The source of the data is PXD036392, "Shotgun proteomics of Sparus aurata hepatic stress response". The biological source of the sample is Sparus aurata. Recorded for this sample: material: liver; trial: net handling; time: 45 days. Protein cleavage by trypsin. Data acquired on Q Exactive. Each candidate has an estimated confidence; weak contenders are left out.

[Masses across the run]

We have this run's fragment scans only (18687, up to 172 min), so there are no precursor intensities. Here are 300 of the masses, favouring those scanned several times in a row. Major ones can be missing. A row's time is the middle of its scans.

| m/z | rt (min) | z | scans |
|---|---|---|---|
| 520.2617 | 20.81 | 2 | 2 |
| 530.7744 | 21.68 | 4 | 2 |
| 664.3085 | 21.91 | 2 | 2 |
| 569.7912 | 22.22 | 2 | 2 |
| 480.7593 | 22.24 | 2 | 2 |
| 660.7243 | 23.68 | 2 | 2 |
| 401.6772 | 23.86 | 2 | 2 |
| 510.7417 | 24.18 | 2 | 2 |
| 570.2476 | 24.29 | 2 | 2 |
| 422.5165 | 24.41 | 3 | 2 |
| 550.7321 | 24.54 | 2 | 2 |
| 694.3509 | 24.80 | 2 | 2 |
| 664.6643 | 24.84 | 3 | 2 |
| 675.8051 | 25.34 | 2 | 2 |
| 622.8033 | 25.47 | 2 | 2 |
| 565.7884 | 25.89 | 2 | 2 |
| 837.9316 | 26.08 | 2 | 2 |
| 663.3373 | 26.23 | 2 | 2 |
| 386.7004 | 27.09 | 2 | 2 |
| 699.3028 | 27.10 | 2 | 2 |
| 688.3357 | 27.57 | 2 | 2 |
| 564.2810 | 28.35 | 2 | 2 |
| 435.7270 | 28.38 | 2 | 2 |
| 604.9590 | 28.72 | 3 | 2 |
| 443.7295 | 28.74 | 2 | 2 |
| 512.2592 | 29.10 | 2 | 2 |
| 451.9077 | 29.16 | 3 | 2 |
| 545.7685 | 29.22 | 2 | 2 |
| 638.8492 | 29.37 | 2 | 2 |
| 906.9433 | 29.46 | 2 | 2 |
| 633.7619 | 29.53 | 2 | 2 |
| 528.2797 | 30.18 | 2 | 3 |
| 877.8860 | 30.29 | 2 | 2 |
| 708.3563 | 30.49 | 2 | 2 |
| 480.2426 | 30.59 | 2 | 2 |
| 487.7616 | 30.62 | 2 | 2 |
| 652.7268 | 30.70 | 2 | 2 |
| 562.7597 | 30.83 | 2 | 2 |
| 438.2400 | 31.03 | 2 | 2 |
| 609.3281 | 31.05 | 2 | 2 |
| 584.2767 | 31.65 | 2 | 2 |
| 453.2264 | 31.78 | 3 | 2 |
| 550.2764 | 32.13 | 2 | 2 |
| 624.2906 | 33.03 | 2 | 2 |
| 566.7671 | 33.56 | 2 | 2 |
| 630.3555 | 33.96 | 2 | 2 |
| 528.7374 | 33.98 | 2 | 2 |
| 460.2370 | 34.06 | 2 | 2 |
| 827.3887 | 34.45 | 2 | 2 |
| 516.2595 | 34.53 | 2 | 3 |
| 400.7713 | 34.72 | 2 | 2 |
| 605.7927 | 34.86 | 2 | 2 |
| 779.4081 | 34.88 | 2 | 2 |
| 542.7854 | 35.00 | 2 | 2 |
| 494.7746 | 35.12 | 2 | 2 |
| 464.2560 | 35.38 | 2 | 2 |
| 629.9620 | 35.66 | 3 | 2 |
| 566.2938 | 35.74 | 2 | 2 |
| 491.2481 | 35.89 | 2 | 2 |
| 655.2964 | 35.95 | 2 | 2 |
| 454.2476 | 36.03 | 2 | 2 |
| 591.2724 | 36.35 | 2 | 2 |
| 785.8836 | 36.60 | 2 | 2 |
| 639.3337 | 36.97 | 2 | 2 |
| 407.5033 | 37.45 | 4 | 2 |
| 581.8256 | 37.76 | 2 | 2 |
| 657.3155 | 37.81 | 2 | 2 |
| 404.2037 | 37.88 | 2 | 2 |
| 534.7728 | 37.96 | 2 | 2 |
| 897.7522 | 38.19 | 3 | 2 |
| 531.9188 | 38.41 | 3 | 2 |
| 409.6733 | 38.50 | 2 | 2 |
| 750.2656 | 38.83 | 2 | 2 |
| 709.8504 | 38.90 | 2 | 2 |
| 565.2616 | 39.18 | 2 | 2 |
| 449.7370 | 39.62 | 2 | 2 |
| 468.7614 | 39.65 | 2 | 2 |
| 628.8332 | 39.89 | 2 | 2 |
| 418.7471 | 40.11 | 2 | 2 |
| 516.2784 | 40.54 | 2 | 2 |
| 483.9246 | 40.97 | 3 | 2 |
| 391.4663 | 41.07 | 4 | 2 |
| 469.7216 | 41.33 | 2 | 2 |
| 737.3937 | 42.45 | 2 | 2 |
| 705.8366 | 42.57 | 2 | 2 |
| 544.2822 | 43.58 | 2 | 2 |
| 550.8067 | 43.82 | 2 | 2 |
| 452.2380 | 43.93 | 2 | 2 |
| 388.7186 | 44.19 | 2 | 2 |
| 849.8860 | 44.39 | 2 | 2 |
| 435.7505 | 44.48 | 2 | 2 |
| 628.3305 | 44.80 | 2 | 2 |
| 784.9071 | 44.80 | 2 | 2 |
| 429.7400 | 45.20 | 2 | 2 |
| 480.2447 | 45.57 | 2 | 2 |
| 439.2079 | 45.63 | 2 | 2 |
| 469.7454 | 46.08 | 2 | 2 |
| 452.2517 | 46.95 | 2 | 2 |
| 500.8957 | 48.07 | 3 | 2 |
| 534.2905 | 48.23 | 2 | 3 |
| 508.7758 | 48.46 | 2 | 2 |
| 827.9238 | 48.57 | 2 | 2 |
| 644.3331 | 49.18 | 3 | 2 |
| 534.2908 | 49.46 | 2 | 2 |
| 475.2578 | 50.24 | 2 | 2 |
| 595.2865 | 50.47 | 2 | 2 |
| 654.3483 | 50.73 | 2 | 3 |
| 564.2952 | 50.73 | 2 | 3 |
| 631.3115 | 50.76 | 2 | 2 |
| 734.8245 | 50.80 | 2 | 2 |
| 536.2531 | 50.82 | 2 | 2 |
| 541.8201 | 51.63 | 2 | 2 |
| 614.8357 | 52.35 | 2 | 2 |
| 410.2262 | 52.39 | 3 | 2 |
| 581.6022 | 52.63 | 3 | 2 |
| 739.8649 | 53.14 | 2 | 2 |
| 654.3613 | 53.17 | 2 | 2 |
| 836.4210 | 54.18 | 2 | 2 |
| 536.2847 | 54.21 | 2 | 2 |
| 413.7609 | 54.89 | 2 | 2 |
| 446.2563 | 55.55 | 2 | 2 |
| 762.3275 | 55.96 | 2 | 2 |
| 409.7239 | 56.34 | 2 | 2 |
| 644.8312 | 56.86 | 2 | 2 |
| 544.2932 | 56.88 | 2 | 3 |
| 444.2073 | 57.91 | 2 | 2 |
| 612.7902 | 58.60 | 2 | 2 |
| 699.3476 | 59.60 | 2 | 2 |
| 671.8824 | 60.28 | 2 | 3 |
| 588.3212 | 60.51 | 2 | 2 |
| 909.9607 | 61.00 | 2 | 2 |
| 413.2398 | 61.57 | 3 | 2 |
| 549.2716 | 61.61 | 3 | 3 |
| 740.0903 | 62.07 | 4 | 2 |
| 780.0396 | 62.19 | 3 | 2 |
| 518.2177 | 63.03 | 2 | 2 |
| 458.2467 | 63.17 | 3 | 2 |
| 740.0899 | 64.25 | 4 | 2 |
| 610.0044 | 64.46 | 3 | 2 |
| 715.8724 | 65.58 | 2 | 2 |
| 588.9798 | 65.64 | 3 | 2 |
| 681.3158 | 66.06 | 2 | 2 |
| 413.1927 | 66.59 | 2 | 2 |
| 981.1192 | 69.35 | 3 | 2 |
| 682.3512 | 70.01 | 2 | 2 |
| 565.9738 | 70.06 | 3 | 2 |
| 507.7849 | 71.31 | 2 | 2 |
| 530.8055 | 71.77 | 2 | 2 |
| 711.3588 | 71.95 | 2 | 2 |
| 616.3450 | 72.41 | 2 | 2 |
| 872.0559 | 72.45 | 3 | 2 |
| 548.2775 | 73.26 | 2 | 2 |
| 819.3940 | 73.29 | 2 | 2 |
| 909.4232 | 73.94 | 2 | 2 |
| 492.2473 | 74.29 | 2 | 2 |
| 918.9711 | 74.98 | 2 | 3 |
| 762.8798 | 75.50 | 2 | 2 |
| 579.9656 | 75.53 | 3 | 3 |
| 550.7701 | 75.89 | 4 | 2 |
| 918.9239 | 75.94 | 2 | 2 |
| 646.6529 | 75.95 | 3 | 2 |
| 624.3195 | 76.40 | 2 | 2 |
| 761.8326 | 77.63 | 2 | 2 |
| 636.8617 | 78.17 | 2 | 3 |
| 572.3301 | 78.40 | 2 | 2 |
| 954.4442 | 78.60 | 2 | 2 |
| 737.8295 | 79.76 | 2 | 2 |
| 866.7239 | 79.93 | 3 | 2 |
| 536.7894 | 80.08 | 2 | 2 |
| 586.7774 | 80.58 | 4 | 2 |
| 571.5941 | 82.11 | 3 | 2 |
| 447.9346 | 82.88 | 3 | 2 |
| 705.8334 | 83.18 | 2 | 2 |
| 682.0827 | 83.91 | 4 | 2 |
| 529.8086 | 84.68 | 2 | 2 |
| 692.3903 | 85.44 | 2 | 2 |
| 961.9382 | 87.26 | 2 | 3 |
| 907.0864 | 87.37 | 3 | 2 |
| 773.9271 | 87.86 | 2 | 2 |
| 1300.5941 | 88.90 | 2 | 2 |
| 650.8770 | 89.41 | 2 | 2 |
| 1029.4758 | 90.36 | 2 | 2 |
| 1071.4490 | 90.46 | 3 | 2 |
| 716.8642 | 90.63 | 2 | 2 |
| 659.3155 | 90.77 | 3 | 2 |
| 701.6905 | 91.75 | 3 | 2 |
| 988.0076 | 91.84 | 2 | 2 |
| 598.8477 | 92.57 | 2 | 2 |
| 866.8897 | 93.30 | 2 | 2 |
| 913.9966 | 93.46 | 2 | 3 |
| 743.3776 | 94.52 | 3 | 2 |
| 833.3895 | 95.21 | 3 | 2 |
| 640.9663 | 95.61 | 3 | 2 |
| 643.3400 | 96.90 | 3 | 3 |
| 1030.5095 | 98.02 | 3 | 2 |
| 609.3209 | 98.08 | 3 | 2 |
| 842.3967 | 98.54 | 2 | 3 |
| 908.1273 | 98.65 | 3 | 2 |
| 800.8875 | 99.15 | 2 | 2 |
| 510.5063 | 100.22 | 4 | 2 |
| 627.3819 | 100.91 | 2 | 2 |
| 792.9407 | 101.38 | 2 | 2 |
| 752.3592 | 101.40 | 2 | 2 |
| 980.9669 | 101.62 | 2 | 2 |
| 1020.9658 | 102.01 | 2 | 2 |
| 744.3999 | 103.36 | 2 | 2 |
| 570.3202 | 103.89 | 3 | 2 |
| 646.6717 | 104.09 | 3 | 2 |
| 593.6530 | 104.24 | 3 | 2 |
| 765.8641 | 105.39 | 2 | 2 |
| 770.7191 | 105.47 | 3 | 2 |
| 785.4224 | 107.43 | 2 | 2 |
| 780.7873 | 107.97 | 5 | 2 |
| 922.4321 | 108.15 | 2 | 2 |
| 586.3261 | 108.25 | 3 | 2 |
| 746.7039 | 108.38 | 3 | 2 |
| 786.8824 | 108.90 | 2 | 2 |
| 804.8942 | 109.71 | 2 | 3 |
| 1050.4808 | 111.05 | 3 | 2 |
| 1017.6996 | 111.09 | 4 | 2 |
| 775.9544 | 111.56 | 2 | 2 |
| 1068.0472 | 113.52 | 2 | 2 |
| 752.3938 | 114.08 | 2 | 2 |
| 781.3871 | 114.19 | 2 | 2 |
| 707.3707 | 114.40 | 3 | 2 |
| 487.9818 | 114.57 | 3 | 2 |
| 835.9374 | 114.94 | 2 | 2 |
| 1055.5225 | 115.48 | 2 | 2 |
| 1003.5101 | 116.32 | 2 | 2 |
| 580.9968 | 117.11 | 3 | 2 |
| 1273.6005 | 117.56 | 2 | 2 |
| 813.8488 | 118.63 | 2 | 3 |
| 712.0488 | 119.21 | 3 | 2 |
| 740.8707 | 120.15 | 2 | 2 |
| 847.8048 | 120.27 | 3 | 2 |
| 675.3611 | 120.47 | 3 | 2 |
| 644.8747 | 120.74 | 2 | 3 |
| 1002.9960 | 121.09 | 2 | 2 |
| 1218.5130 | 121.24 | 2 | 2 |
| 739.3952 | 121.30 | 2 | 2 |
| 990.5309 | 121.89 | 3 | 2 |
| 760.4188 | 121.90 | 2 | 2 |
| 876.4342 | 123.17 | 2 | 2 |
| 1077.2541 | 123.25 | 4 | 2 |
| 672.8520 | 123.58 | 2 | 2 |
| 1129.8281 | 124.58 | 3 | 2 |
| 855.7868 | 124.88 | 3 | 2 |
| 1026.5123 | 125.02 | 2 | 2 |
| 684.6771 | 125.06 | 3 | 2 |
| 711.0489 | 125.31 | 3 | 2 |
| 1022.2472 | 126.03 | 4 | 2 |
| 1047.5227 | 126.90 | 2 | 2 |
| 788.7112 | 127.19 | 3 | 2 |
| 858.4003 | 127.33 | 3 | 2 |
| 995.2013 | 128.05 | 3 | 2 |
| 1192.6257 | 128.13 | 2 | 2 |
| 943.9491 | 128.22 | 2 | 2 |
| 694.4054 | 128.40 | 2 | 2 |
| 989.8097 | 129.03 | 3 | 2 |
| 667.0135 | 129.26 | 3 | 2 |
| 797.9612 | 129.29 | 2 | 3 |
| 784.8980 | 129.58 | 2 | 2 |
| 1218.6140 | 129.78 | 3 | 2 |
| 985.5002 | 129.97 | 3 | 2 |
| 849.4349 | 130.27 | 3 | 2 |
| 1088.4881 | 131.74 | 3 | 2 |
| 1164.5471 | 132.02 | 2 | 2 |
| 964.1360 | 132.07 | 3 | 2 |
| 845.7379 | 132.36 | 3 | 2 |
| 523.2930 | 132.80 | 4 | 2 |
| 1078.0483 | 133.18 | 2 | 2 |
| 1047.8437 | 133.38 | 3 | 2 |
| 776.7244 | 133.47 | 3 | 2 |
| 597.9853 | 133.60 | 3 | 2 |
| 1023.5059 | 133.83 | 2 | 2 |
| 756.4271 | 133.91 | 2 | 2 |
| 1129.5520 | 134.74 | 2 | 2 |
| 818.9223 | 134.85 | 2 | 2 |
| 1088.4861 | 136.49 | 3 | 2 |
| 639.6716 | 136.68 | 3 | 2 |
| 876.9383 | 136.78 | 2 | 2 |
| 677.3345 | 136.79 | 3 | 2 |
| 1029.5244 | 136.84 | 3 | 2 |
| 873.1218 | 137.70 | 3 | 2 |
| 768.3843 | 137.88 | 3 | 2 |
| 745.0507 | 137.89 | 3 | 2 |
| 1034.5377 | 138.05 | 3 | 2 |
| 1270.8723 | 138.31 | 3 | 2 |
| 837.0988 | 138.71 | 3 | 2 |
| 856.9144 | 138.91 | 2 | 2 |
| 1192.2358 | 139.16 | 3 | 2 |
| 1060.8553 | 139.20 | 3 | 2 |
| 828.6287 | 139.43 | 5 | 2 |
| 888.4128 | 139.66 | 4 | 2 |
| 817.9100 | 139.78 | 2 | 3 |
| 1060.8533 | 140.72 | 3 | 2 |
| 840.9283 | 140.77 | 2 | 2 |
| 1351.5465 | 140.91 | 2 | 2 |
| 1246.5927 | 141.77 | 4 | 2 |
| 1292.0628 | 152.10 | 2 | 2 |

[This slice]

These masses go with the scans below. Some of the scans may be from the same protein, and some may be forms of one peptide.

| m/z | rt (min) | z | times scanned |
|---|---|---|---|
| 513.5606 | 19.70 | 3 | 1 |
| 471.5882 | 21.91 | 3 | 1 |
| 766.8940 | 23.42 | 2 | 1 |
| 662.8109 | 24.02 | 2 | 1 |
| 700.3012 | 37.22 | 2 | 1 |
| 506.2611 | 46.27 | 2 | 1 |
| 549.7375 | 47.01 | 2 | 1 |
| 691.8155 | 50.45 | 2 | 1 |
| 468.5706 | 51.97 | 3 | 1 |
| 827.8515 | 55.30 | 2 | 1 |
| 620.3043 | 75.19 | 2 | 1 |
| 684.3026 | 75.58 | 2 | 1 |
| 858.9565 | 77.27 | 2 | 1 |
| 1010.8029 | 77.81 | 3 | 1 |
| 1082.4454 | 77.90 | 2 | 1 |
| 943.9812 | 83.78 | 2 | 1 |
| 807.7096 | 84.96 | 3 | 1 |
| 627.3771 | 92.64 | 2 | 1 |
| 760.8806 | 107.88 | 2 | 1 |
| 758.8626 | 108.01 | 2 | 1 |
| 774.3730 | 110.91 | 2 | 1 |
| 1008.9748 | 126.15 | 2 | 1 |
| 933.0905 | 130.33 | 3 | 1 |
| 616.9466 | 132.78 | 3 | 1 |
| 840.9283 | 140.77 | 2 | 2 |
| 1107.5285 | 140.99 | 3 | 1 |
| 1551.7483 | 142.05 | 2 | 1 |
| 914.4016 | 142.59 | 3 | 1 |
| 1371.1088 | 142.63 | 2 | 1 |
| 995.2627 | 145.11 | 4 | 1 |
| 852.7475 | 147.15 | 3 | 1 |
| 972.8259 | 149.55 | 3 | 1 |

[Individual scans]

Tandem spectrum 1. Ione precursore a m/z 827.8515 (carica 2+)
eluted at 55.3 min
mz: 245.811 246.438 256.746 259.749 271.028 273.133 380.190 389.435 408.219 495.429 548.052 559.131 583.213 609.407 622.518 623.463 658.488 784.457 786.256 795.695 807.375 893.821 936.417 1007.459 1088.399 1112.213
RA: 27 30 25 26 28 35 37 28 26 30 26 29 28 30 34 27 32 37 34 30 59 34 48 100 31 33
Peak identities: 807.38 y6+; 936.42 y7+
Candidate: TEEEVMEIC[Carbamidomethyl]ETER
Estimated probability: 0.60
Runners-up: n/a
Source protein: Zgc:77151 (zgc:77151, A0A671VAQ3), if the peptide is right

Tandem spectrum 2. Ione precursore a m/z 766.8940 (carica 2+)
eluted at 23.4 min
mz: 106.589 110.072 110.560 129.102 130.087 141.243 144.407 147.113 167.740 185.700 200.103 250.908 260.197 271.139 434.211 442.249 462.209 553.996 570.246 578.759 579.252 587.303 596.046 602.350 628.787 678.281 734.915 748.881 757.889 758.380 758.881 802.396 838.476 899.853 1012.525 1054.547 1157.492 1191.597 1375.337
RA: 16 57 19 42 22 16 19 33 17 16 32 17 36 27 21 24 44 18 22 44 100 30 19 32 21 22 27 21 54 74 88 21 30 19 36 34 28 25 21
Peak identities: 110.07 Imm-H; 129.10 y1-H2O+; 130.09 y1-NH3+; 147.11 y1+; 200.10 b2+; 260.20 y2+; 271.14 b3+; 462.21 b5-NH3+; 578.76 b11-H2O++; 579.25 b11-NH3++; 587.30 y10-H2O++; 602.35 y5+; 628.79 b12-NH3++; 678.28 b7-NH3+; 757.89 p-H2O++; 758.38 p-NH3++; 758.88 p-NH3++ M+1; 838.48 y7+; 1054.55 y9+; 1157.49 b11-NH3+; 1191.60 y10+
Candidate: QAAAHTDHVQDVLK
Estimated probability: 0.99
Runners-up: n/a
Source protein: MICOS complex subunit MIC60 (IMMT, A0A671VUM2)

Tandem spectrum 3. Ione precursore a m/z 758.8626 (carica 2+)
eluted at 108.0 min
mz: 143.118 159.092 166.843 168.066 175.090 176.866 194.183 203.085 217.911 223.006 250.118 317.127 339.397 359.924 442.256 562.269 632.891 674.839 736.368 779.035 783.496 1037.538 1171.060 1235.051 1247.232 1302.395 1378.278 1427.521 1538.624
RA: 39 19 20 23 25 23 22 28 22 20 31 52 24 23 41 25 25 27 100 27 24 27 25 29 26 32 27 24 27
Peak identities: 175.09 a2+; 203.09 b2+; 317.13 b3+; 736.37 y6+; 1037.54 y9+
Candidate: MANYSTIPVMDFK
Estimated probability: 0.90
Runners-up: n/a
Source protein: Sulfotransferase (LOC115584909, A0A671VKQ3)

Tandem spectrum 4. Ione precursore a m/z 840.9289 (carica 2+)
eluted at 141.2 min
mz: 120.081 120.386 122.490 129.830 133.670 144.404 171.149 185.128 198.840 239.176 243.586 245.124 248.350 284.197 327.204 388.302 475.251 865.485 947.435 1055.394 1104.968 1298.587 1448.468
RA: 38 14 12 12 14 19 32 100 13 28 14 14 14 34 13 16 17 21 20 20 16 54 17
Peak identities: 120.08 Imm-F; 185.13 b2+; 284.20 b3+; 327.20 internal AVVG; 475.25 y5+; 947.44 y9+; 1298.59 y12+
Candidate: IAVVGFFDDLEGEAAK
Estimated probability: 0.90
Runners-up: n/a
Source protein: Protein disulfide-isomerase (LOC115582785, A0A671XF93)

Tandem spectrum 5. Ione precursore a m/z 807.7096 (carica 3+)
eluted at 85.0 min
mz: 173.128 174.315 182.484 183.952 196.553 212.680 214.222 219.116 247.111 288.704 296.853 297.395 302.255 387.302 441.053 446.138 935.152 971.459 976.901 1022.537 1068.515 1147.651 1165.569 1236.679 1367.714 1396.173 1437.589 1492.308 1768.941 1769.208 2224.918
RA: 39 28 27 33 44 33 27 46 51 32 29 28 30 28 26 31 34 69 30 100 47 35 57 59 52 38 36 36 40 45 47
Peak identities: 173.13 a2+; 971.46 y7+; 1068.52 y8+; 1165.57 y9+
Candidate: TVILSC[Carbamidomethyl]HDADGSPPPTYNWYK
Estimated probability: 0.60
Runners-up: n/a
Source protein: Junctional adhesion molecule A (f11r.1, A0A671YGY1), if the peptide is right

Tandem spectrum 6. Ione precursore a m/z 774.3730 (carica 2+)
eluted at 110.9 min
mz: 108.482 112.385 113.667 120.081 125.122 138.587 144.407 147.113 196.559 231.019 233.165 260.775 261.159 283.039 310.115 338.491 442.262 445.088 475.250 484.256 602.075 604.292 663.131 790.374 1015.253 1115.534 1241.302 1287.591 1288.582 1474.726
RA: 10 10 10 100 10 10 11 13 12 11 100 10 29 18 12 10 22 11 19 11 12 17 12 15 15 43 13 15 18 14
Peak identities: 120.08 Imm-F; 147.11 y1+; 233.17 a2+; 261.16 b2+; 475.25 y4+; 604.29 y5+; 790.37 y6+; 1115.53 y9+; 1287.59 y11+
Candidate: FLGDPDIWEQAEK
Estimated probability: 0.99
Runners-up: n/a
Source protein: threonine--tRNA ligase (TARS1, A0A671XGP8)

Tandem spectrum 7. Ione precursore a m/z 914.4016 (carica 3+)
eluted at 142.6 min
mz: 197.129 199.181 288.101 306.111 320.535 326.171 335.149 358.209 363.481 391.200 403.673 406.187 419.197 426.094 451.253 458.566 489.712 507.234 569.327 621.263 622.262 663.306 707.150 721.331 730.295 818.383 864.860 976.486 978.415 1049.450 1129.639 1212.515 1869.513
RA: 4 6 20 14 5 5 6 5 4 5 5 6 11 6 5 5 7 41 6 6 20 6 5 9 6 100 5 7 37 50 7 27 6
Peak identities: 197.13 internal PV; 288.10 b3-H2O+; 306.11 b3+; 335.15 y2+; 391.20 a4+; 406.19 y3+; 419.20 b4+; 489.71 y8++; 507.23 y4+; 622.26 y5+; 721.33 y6+; 818.38 y7+; 978.42 y8+; 1049.45 y9+; 1212.52 y10+
Candidate: SSMIYDVINASSNFYAC[Carbamidomethyl]PVDTAC[Carbamidomethyl]R
Estimated probability: 0.90
Runners-up: n/a
Source protein: Phosphoserine aminotransferase (PSAT1, A0A671XPG8)

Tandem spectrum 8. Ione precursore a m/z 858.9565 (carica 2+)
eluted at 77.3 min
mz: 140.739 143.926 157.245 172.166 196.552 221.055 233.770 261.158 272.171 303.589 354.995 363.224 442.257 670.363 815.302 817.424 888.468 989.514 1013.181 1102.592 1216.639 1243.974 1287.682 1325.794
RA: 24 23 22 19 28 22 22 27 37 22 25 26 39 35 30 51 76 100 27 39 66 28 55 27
Peak identities: 272.17 y2+; 670.36 y6+; 817.42 y7+; 888.47 y8+; 989.51 y9+; 1102.59 y10+; 1216.64 y11+; 1287.68 y12+
Candidate: LASSAANLTAFQQAAPR
Estimated probability: 0.99
Runners-up: n/a
Source protein: Aspartyl aminopeptidase (DNPEP, A0A671YVA6)

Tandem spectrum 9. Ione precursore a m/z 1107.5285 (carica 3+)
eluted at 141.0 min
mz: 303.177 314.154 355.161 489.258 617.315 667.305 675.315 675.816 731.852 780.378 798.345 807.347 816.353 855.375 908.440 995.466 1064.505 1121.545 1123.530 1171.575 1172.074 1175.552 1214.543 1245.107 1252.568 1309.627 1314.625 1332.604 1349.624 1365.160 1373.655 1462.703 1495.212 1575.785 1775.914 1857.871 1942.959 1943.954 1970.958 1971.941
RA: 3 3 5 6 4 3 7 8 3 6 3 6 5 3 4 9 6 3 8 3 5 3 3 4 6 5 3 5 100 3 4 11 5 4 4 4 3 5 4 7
Peak identities: 675.32 b12++; 675.82 b12++ M+1; 731.85 b13++; 1064.51 y9-NH3+; 1314.63 y11-H2O+; 1332.60 y11+; 1349.62 b12+; 1462.70 b13+; 1857.87 y16+; 1970.96 y17+
Candidate: AHHSSHLGQQEHLKPGQDHNAMQRMMSAR picked at isotope +1
Estimated probability: 0.55
Runners-up: n/a
Source protein: Upstream transcription factor family member 3 (USF3, A0A671W8J6), if the peptide is right

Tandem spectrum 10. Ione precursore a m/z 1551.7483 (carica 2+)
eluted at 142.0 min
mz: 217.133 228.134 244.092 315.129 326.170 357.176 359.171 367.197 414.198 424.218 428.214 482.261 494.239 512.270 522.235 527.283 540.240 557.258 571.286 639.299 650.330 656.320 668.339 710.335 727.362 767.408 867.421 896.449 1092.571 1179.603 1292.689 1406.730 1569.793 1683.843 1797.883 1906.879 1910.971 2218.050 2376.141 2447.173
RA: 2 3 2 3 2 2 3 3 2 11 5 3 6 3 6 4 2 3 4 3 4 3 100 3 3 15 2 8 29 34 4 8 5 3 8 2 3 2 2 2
Peak identities: 228.13 internal NL; 244.09 internal EN; 315.13 internal AEN; 326.17 internal PVE; 357.18 internal ENL; 359.17 internal PFGG; 367.20 y3+; 414.20 b4+; 424.22 y4+; 428.21 internal AENL; 522.24 internal TC[Carbamidomethyl]FI; 527.28 b5+; 571.29 y5+; 639.30 b6-NH3+; 656.32 b6+; 668.34 y6+; 710.34 b7-NH3+; 727.36 b7+; 767.41 y7+; 867.42 b9-H2O+; 896.45 y8+; 1092.57 y10+; 1179.60 y11+; 1292.69 y12+; 1406.73 y13+; 1569.79 y14+; 1683.84 y15+; 1797.88 y16+; 1906.88 b17-NH3+; 1910.97 y17+; 2218.05 y19+; 2376.14 y21+; 2447.17 y22+
Candidate: VAENLEAGTC[Carbamidomethyl]FINNYNISPVEVPFGGYK
Estimated probability: 0.99
Runners-up: n/a
Source protein: Aldehyde dehydrogenase 9 family, member A1a, tandem duplicate 1 (ALDH9A1, A0A671UY79)

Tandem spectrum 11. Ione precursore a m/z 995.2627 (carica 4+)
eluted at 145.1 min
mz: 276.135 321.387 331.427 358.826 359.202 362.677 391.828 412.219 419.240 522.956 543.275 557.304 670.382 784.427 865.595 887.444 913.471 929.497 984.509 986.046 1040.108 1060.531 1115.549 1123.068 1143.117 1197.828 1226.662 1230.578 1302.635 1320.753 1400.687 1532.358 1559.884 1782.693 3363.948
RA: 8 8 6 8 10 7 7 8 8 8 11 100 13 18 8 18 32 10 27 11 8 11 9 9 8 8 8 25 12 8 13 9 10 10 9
Peak identities: 276.14 internal FQ; 359.20 y3+; 412.22 b4-H2O+; 557.30 y5+; 670.38 y6+; 784.43 y7+; 913.47 y8+; 929.50 b16-NH3++; 984.51 y9+; 986.05 b17-NH3++; 1115.55 y10+; 1143.12 b20-H2O++; 1230.58 y11+; 1400.69 y13+
Candidate: QTSIPIEHRVPFLEINIPSMFQGIDMAENLPTSPR
Estimated probability: 0.90
Runners-up: n/a
Source protein: a variant or close relative of Sulfotransferase (LOC115584909, A0A671VKQ3)

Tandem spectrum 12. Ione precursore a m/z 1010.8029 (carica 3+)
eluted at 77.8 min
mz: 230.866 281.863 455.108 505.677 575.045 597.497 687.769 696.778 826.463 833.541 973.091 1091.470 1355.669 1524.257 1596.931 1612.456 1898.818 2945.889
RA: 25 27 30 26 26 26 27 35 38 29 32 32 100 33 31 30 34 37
Peak identities: 687.77 b12-H2O++; 696.78 b12++; 826.46 y8+; 1355.67 y13+
Candidate: EC[Carbamidomethyl]HDHEDTPVTAAVLPDTESPAATEPLK
Estimated probability: 0.60
Runners-up: n/a
Source protein: MICOS complex subunit MIC60 (IMMT, A0A671VUM2), if the peptide is right

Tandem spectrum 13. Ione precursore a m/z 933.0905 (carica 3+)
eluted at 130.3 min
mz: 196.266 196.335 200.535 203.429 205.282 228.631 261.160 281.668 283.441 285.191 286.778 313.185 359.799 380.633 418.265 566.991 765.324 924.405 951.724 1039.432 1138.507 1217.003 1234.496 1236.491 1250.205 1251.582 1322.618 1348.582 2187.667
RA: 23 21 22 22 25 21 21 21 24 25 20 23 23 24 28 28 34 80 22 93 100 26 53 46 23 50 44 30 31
Peak identities: 313.19 internal ALQ; 418.27 y4+; 765.32 b13-NH3++; 924.41 y9+; 1039.43 y10+; 1138.51 y11+; 1234.50 b10+; 1251.58 y12+; 1322.62 y13+
Candidate: LDNLHSC[Carbamidomethyl]YC[Carbamidomethyl]ALQALVDSC[Carbamidomethyl]SGDSLAK
Estimated probability: 0.90
Runners-up: n/a
Source protein: Aspartyl aminopeptidase (DNPEP, A0A671YVA6)

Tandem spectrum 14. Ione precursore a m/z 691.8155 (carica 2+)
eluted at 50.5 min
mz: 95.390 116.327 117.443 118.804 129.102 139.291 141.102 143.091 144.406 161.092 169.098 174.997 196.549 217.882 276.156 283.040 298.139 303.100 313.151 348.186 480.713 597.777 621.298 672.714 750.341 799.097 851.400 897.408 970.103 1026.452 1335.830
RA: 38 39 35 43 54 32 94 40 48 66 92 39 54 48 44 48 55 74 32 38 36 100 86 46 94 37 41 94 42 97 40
Peak identities: 129.10 y1-H2O+; 161.09 a2+; 298.14 internal PAE; 348.19 y3+; 597.78 y10++; 621.30 y5+; 750.34 y6+; 897.41 y7+; 1026.45 y8+
Candidate: TSPAEFEC[Carbamidomethyl]INSK
Estimated probability: 0.99
Runners-up: n/a
Source protein: Copine-3 (CPNE3, A0A671Z1F3)

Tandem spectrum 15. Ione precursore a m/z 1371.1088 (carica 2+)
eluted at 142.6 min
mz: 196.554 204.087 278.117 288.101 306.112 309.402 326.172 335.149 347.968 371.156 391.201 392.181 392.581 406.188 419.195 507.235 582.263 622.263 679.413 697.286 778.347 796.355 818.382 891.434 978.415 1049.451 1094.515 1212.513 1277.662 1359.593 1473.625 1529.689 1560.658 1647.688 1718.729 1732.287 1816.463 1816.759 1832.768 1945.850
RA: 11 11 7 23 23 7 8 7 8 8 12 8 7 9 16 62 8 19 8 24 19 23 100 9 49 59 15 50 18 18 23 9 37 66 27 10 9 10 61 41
The same neutral mass as scan 7, at another charge and at about the same time. Shared peaks include that scan's y2+, y3+, y4+, y5+, y7+, y8+, y9+ and y10+.
Peak identities: 278.12 a3+; 288.10 b3-H2O+; 306.11 b3+; 335.15 y2+; 391.20 a4+; 392.18 internal IYD; 406.19 y3+; 419.20 b4+; 507.24 y4+; 582.26 b5+; 622.26 y5+; 697.29 b6+; 778.35 b7-H2O+; 796.36 b7+; 818.38 y7+; 891.43 b8-H2O+; 978.42 y8+; 1049.45 y9+; 1094.52 b10+; 1212.51 y10+; 1359.59 y11+; 1473.63 y12+; 1529.69 b14+; 1560.66 y13+; 1647.69 y14+; 1718.73 y15+; 1832.77 y16+; 1945.85 y17+
Candidate: SSMIYDVINASSNFYAC[Carbamidomethyl]PVDTAC[Carbamidomethyl]R
Estimated probability: 0.99
Runners-up: n/a
Source protein: Phosphoserine aminotransferase (PSAT1, A0A671XPG8)

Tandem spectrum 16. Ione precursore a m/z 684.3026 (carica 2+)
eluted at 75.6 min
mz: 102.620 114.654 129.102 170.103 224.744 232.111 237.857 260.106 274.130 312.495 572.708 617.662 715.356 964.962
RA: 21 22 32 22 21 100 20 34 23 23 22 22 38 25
Peak identities: 129.10 y1-H2O+; 232.11 a2+; 260.11 b2+; 715.36 y6+
Candidate: C[Carbamidomethyl]VFDMPVENEK
Estimated probability: 0.60
Runners-up: n/a
Source protein: VAMP (vesicle-associated membrane protein)-associated protein B and C (VAPB, A0A671TZ46), if the peptide is right

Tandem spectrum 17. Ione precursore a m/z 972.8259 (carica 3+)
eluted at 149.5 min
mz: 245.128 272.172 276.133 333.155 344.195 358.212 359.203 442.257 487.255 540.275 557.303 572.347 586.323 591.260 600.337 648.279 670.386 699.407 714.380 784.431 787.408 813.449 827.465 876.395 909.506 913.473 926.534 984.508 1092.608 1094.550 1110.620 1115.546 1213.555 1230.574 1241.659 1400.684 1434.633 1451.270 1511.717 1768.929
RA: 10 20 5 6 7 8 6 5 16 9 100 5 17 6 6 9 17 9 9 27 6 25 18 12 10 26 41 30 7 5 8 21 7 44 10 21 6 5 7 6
Against scan 11, this peptide measures about 1061.57 Da lighter. Shared peaks include that scan's y5+, y6+, y7+, y8+, y9+, y10+, y11+ and y13+.
Peak identities: 245.13 internal PF; 272.17 y2+; 276.13 internal FQ; 333.16 internal FQG; 344.20 b3+; 358.21 internal PFL; 359.20 y3+; 487.26 internal PFLE; 540.28 y5-NH3+; 557.30 y5+; 586.32 b5+; 591.26 internal PSMFQ; 600.34 internal PFLEI; 648.28 internal PSMFQG; 670.39 y6+; 699.41 b6+; 714.38 internal PFLEIN; 784.43 y7+; 813.45 b7+; 909.51 b8-NH3+; 913.47 y8+; 926.53 b8+; 984.51 y9+; 1092.61 b10-H2O+; 1110.62 b10+; 1115.55 y10+; 1213.56 y11-NH3+; 1230.57 y11+; 1241.66 b11+; 1400.68 y13+; 1511.72 y14-NH3+
Candidate: VPFLEINIPSMFQGIDMAENLPTSPR
Estimated probability: 0.99
Runners-up: n/a
Source protein: a variant or close relative of Sulfotransferase (LOC115584909, A0A671VKQ3)

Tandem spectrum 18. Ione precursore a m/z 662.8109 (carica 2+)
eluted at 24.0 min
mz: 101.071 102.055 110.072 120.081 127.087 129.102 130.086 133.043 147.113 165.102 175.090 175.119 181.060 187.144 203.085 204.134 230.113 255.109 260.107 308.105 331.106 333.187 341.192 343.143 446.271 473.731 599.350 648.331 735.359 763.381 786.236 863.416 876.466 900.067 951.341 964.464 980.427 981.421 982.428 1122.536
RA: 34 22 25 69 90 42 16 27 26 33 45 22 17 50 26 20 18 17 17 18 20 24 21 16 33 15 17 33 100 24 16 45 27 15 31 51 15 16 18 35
Peak identities: 101.07 Imm-Q; 175.09 a2+; 175.12 y1+; 203.09 b2+; 260.11 b3+; 333.19 y3+; 343.14 b4-H2O+; 446.27 y4+; 473.73 y9-H2O++; 648.33 y6+; 735.36 y7+; 863.42 y8+; 964.46 y9+; 1122.54 y11+
Candidate: AMGTTQSSDIASR
Estimated probability: 0.99
Runners-up: n/a
Source protein: F-box only protein 6-like (LOC115584887, A0A671V9N4)

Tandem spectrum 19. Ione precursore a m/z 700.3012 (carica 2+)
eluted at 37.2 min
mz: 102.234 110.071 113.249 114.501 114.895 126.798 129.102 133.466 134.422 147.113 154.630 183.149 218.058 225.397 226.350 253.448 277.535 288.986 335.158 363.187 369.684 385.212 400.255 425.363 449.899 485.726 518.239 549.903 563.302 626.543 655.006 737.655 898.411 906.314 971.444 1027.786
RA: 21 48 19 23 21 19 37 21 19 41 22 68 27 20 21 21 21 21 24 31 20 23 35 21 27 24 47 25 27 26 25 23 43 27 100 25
Peak identities: 110.07 Imm-H; 129.10 y1-H2O+; 147.11 y1+; 218.06 b2+; 363.19 y3+; 518.24 y9++; 563.30 y5+; 898.41 y8+; 906.31 b8-H2O+
Candidate: C[Carbamidomethyl]GFHGYDSISEK
Estimated probability: 0.99
Runners-up: n/a
Source protein: Ketohexokinase (KHK, A0A671UQB6)

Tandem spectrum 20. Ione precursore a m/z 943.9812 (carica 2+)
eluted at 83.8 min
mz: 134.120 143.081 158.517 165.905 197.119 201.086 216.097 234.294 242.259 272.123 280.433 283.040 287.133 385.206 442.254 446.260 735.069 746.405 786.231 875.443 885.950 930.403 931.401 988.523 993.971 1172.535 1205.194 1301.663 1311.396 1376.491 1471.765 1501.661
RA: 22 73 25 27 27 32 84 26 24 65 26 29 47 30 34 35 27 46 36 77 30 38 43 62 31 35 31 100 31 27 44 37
Peak identities: 216.10 b2+; 287.13 b3+; 446.26 y4+; 746.41 y7+; 875.44 y8+; 988.52 y9+; 1301.66 y12+; 1471.77 y14+
Candidate: SQAEGLGQQLETQAEGIK
Estimated probability: 0.90
Runners-up: n/a
Source protein: Apolipoprotein Eb (apoeb, A0A2R2UKZ3)

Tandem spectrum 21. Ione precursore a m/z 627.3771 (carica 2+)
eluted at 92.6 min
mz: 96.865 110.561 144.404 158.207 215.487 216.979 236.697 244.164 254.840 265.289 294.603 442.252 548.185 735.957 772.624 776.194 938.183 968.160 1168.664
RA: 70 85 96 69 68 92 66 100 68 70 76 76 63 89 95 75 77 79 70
Peak identities: 244.16 y2+
Candidate: ATVEINGLVIPK
Estimated probability: 0.60
Runners-up: n/a
Source protein: Cytochrome P450 3A (LOC115579252, A0A671TVE8), if the peptide is right

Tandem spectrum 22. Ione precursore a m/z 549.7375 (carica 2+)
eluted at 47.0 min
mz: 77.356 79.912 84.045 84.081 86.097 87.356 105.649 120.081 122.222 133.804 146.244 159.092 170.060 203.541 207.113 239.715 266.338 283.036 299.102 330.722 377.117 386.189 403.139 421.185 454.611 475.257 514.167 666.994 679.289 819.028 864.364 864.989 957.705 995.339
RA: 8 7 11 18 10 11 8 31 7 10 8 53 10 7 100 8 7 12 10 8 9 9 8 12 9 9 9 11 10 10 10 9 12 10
Peak identities: 84.05 Imm-E-H2O; 84.08 Imm-K-NH3; 120.08 Imm-F; 159.09 Imm-W; 207.11 a2+; 403.14 internal QNC[Carbamidomethyl]; 421.19 b3+; 864.36 y6+
Candidate: SFWEQNC[Carbamidomethyl]K
Estimated probability: 0.90
Runners-up: n/a
Source protein: Sulfotransferase (LOC115584909, A0A671VKQ3)

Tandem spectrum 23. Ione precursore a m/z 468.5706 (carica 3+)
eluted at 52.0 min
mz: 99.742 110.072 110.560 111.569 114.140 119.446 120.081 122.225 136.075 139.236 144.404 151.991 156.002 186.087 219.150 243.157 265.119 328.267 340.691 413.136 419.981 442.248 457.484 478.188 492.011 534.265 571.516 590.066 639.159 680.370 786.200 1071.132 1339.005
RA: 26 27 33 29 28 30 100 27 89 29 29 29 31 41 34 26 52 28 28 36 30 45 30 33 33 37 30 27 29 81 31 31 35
Peak identities: 110.07 Imm-H; 120.08 Imm-F; 136.08 Imm-Y; 186.09 b2+; 340.69 y6++; 478.19 b4+; 534.27 internal PEAHV; 680.37 y6+
Candidate: ANYEFVPEAHVK
Estimated probability: 0.90
Runners-up: n/a
Source protein: a variant or close relative of Sulfotransferase (LOC115575714, A0A671Z0J8)

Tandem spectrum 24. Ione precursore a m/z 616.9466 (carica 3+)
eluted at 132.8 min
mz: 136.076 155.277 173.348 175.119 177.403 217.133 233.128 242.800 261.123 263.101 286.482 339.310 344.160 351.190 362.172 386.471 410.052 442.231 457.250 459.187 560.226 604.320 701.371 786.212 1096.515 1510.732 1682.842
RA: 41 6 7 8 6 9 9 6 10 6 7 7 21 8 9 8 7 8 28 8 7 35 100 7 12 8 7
Peak identities: 136.08 Imm-Y; 175.12 y1+; 233.13 internal PY-CO; 261.12 internal PY; 263.10 internal FD; 344.16 internal PYT-H2O; 351.19 y7++; 362.17 internal PYT; 457.25 y5+; 604.32 y6+; 701.37 y7+; 1096.52 y10+
Candidate: ETFDPYTYMPFGAGPR
Estimated probability: 0.90
Runners-up: n/a
Source protein: Cytochrome P450 3A (LOC115579252, A0A671TVE8)

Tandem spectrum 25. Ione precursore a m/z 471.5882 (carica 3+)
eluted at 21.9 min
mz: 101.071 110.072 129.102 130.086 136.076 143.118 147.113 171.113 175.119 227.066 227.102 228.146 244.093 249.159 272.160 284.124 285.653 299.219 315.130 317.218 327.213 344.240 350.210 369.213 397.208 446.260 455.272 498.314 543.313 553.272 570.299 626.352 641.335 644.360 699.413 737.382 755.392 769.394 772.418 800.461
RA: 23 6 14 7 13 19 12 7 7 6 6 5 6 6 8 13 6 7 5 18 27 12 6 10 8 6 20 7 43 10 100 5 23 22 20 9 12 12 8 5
Peak identities: 101.07 Imm-Q; 129.10 y1-H2O+; 130.09 y1-NH3+; 143.12 internal AV-CO; 147.11 y1+; 171.11 internal AV; 227.10 internal PE; 228.15 b2+; 244.09 internal QD; 272.16 y5++; 284.12 internal PEG; 285.65 b5++; 299.22 a3+; 315.13 internal QDA; 317.22 y3+; 327.21 b3+; 397.21 internal PEGL; 446.26 y4+; 455.27 b4+; 543.31 y5+; 553.27 b5-NH3+; 570.30 b5+; 626.35 y6-H2O+; 641.34 b6+; 644.36 y6+; 755.39 y7-NH3+; 769.39 b7+; 772.42 y7+
Candidate: RAVQDAQTPEGLK
Estimated probability: 0.99
Runners-up: n/a
Source protein: IQ motif containing GTPase activating protein 2 (IQGAP2, A0A671TM12)

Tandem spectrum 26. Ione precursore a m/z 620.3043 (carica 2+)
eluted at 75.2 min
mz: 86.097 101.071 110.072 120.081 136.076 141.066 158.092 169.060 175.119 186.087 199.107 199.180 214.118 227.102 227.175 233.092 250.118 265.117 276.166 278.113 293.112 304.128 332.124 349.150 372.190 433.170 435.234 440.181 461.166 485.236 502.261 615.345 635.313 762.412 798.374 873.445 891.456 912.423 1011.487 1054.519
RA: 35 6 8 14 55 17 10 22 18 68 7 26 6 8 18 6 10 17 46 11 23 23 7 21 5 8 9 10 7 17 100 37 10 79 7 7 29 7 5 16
Peak identities: 86.10 Imm-L/I; 120.08 Imm-F; 136.08 Imm-Y; 158.09 a2+; 169.06 b2-NH3+; 175.12 y1+; 186.09 b2+; 199.11 internal PE-CO; 227.10 internal PE; 250.12 internal NY-CO; 265.12 internal YE-CO; 276.17 y2+; 278.11 internal NY; 293.11 internal YE; 332.12 b3-NH3+; 349.15 b3+; 440.18 internal YEF; 461.17 b4-NH3+; 485.24 y4-NH3+; 502.26 y4+; 615.35 y5+; 762.41 y6+; 873.45 y7-H2O+; 891.46 y7+; 1054.52 y8+
Candidate: ANYEFLPETR
Estimated probability: 0.99
Runners-up: n/a
Source protein: Sulfotransferase (LOC115575714, A0A671Z0J8)

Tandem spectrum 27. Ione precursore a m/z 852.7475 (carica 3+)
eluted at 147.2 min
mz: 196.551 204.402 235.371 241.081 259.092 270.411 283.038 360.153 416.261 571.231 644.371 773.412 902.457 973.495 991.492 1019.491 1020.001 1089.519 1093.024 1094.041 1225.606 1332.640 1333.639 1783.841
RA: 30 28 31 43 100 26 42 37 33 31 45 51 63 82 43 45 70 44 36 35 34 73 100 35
Peak identities: 241.08 b2-H2O+; 259.09 b2+; 416.26 y3+; 644.37 y5+; 773.41 y6+; 902.46 y7+; 973.50 y8+; 1019.49 y18++; 1020.00 y18++ M+1; 1089.52 b10+; 1093.02 y19++
Candidate: EEIFGPVMSVLPFDAEEEVIQR + a sodium ion in place of a proton (+21.982 Da) (site open)
Estimated probability: 0.40
Runners-up: n/a
Source protein: Aldehyde dehydrogenase 9 family, member A1a, tandem duplicate 1 (ALDH9A1, A0A671UY79), if the peptide is right

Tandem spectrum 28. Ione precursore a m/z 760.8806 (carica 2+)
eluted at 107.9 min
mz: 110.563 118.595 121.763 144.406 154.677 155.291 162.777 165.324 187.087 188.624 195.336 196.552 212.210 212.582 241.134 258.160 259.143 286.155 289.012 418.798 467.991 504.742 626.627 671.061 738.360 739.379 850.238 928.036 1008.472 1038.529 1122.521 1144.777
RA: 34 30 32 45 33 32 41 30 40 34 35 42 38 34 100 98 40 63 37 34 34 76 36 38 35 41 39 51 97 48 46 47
Peak identities: 258.16 a2+; 286.16 b2+; 504.74 y10++; 739.38 y7+; 1008.47 y10+; 1122.52 y11+
Candidate: WVLNPGDGAFYGPK
Estimated probability: 0.90
Runners-up: n/a
Source protein: threonine--tRNA ligase (TARS1, A0A671XGP8)

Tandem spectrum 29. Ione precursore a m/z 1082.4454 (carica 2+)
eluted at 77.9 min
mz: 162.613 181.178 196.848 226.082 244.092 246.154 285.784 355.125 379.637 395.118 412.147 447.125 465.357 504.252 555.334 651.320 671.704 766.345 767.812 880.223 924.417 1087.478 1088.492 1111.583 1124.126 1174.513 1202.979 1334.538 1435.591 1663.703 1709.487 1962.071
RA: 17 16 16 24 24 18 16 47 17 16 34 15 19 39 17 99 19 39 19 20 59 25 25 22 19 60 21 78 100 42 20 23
Peak identities: 226.08 b2-H2O+; 244.09 b2+; 246.15 y2+; 355.13 b3-H2O+; 412.15 b4-H2O+; 504.25 y5+; 651.32 y6+; 766.35 y7+; 924.42 y9+; 1087.48 y10+; 1174.51 y11+; 1334.54 y12+; 1435.59 y13+; 1663.70 y15+
Candidate: ENEGADLTC[Carbamidomethyl]SYSADFGSNAR
Estimated probability: 0.99
Runners-up: n/a
Source protein: Junctional adhesion molecule A (f11r.1, A0A671YGY1)

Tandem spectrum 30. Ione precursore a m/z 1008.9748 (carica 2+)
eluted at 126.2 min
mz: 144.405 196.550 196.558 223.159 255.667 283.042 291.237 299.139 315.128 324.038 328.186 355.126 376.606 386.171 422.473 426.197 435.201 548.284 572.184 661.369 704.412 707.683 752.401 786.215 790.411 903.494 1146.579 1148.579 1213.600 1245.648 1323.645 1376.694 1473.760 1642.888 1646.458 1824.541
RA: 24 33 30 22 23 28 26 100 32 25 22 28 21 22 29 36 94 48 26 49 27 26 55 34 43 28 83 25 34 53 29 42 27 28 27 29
Peak identities: 299.14 a2+; 315.13 internal GGAE; 435.20 y3+; 548.28 y4+; 661.37 y5+; 790.41 y6+; 903.49 y7+; 1146.58 y9+; 1245.65 y10+; 1376.69 y11+
Candidate: YYGGAEMVDQIELLC[Carbamidomethyl]QK
Estimated probability: 0.99
Runners-up: n/a
Source protein: a variant or close relative of Serine hydroxymethyltransferase (SHMT2, A0A671VP96)

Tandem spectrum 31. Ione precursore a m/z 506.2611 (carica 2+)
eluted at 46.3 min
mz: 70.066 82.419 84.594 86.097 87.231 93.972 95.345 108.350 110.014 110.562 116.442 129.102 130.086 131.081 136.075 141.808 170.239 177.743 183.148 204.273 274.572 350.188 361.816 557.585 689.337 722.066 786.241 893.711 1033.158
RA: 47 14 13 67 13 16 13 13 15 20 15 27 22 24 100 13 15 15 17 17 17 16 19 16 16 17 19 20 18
Peak identities: no ion series assigned
Candidate: unassigned

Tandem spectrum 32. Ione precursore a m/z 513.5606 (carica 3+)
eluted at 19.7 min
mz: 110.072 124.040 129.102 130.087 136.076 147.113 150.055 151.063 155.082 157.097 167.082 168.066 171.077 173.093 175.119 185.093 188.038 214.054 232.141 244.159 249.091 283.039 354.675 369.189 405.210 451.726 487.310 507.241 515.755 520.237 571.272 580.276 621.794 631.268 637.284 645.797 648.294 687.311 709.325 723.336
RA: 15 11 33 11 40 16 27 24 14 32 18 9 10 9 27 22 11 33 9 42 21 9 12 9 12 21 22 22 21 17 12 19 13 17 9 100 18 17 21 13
Peak identities: 175.12 y1+; 185.09 b2-CH4SO+; 232.14 y2+; 244.16 y4++; 249.09 b2+; 451.73 y8++; 487.31 y4+; 507.24 y9-NH3++; 515.76 y9++; 571.27 y10-H2O++; 580.28 y10++; 637.28 y11-NH3++; 645.80 y11++
Candidate: TM[Oxidation]MEQNGEDVRGR
Estimated probability: 0.99
Runners-up: n/a
Source protein: Apolipoprotein Eb (apoeb, A0A2R2UKZ3)

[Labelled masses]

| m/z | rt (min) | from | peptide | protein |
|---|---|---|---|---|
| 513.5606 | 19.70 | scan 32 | TM[Oxidation]MEQNGEDVRGR | apoeb |
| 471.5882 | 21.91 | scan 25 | RAVQDAQTPEGLK | IQGAP2 |
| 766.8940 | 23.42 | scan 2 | QAAAHTDHVQDVLK | IMMT |
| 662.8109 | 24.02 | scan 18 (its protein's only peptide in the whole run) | AMGTTQSSDIASR | F-box only protein 6-like (A0A671V9N4) (rests on one peptide) |
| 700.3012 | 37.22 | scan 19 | C[Carbamidomethyl]GFHGYDSISEK | KHK |
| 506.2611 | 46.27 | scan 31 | no label | - |
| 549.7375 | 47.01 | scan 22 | SFWEQNC[Carbamidomethyl]K | Sulfotransferase (A0A671VKQ3) |
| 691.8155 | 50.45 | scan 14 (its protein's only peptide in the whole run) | TSPAEFEC[Carbamidomethyl]INSK | CPNE3 (rests on one peptide) |
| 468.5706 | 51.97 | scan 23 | ANYEFVPEAHVK | a variant or close relative of Sulfotransferase (A0A671Z0J8) |
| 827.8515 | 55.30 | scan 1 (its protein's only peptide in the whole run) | TEEEVMEIC[Carbamidomethyl]ETER (uncertain) | Zgc:77151 (A0A671VAQ3), if the peptide is right (rests on one peptide) |
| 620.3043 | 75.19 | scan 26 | ANYEFLPETR | Sulfotransferase (A0A671Z0J8) |
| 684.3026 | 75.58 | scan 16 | C[Carbamidomethyl]VFDMPVENEK (uncertain) | VAPB, if the peptide is right |
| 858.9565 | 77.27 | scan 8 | LASSAANLTAFQQAAPR | DNPEP |
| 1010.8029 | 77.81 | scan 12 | EC[Carbamidomethyl]HDHEDTPVTAAVLPDTESPAATEPLK (uncertain) | IMMT, if the peptide is right |
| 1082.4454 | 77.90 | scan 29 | ENEGADLTC[Carbamidomethyl]SYSADFGSNAR | f11r.1 |
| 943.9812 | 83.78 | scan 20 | SQAEGLGQQLETQAEGIK | apoeb |
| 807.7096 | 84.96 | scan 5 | TVILSC[Carbamidomethyl]HDADGSPPPTYNWYK (uncertain) | f11r.1, if the peptide is right |
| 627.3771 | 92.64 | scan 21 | ATVEINGLVIPK (uncertain) | Cytochrome P450 3A (A0A671TVE8), if the peptide is right |
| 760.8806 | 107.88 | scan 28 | WVLNPGDGAFYGPK | TARS1 |
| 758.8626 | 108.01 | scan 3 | MANYSTIPVMDFK | Sulfotransferase (A0A671VKQ3) |
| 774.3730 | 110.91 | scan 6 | FLGDPDIWEQAEK | TARS1 |
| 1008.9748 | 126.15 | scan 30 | YYGGAEMVDQIELLC[Carbamidomethyl]QK | a variant or close relative of SHMT2 |
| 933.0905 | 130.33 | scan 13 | LDNLHSC[Carbamidomethyl]YC[Carbamidomethyl]ALQALVDSC[Carbamidomethyl]SGDSLAK | DNPEP |
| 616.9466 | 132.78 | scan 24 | ETFDPYTYMPFGAGPR | Cytochrome P450 3A (A0A671TVE8) |
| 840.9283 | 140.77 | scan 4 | IAVVGFFDDLEGEAAK | Protein disulfide-isomerase (A0A671XF93) |
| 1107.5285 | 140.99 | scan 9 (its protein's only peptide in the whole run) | AHHSSHLGQQEHLKPGQDHNAMQRMMSAR picked at isotope +1 (uncertain) | USF3, if the peptide is right (rests on one peptide) |
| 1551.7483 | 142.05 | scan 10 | VAENLEAGTC[Carbamidomethyl]FINNYNISPVEVPFGGYK | ALDH9A1 |
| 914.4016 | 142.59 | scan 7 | SSMIYDVINASSNFYAC[Carbamidomethyl]PVDTAC[Carbamidomethyl]R | PSAT1 |
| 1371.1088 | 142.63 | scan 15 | SSMIYDVINASSNFYAC[Carbamidomethyl]PVDTAC[Carbamidomethyl]R | PSAT1 |
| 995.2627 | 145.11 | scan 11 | QTSIPIEHRVPFLEINIPSMFQGIDMAENLPTSPR | a variant or close relative of Sulfotransferase (A0A671VKQ3) |
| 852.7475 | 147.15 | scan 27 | EEIFGPVMSVLPFDAEEEVIQR and a sodium ion in place of a proton (+21.982 Da), position not fixed by the fragments (only a guess) | ALDH9A1, if the peptide is right |
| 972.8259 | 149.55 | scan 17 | VPFLEINIPSMFQGIDMAENLPTSPR | a variant or close relative of Sulfotransferase (A0A671VKQ3) |

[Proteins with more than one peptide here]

- Scans 3, 11, 17 and 22: 4 peptides of Sulfotransferase (LOC115584909, A0A671VKQ3) or of its close relatives.
- Scans 6 and 28: 2 peptides of threonine--tRNA ligase (TARS1, A0A671XGP8). These scans cover residues 504-516 and 529-542 of its 722 residues.
- Scans 8 and 13: 2 peptides of Aspartyl aminopeptidase (DNPEP, A0A671YVA6). These scans cover residues 268-292 and 327-343 of its 479 residues.
- Scans 20 and 32: 2 peptides of Apolipoprotein Eb (apoeb, A0A2R2UKZ3). These scans cover residues 129-141 and 210-227 of its 276 residues.
- Scans 23 and 26: 2 peptides of Sulfotransferase (LOC115575714, A0A671Z0J8) or of its close relatives.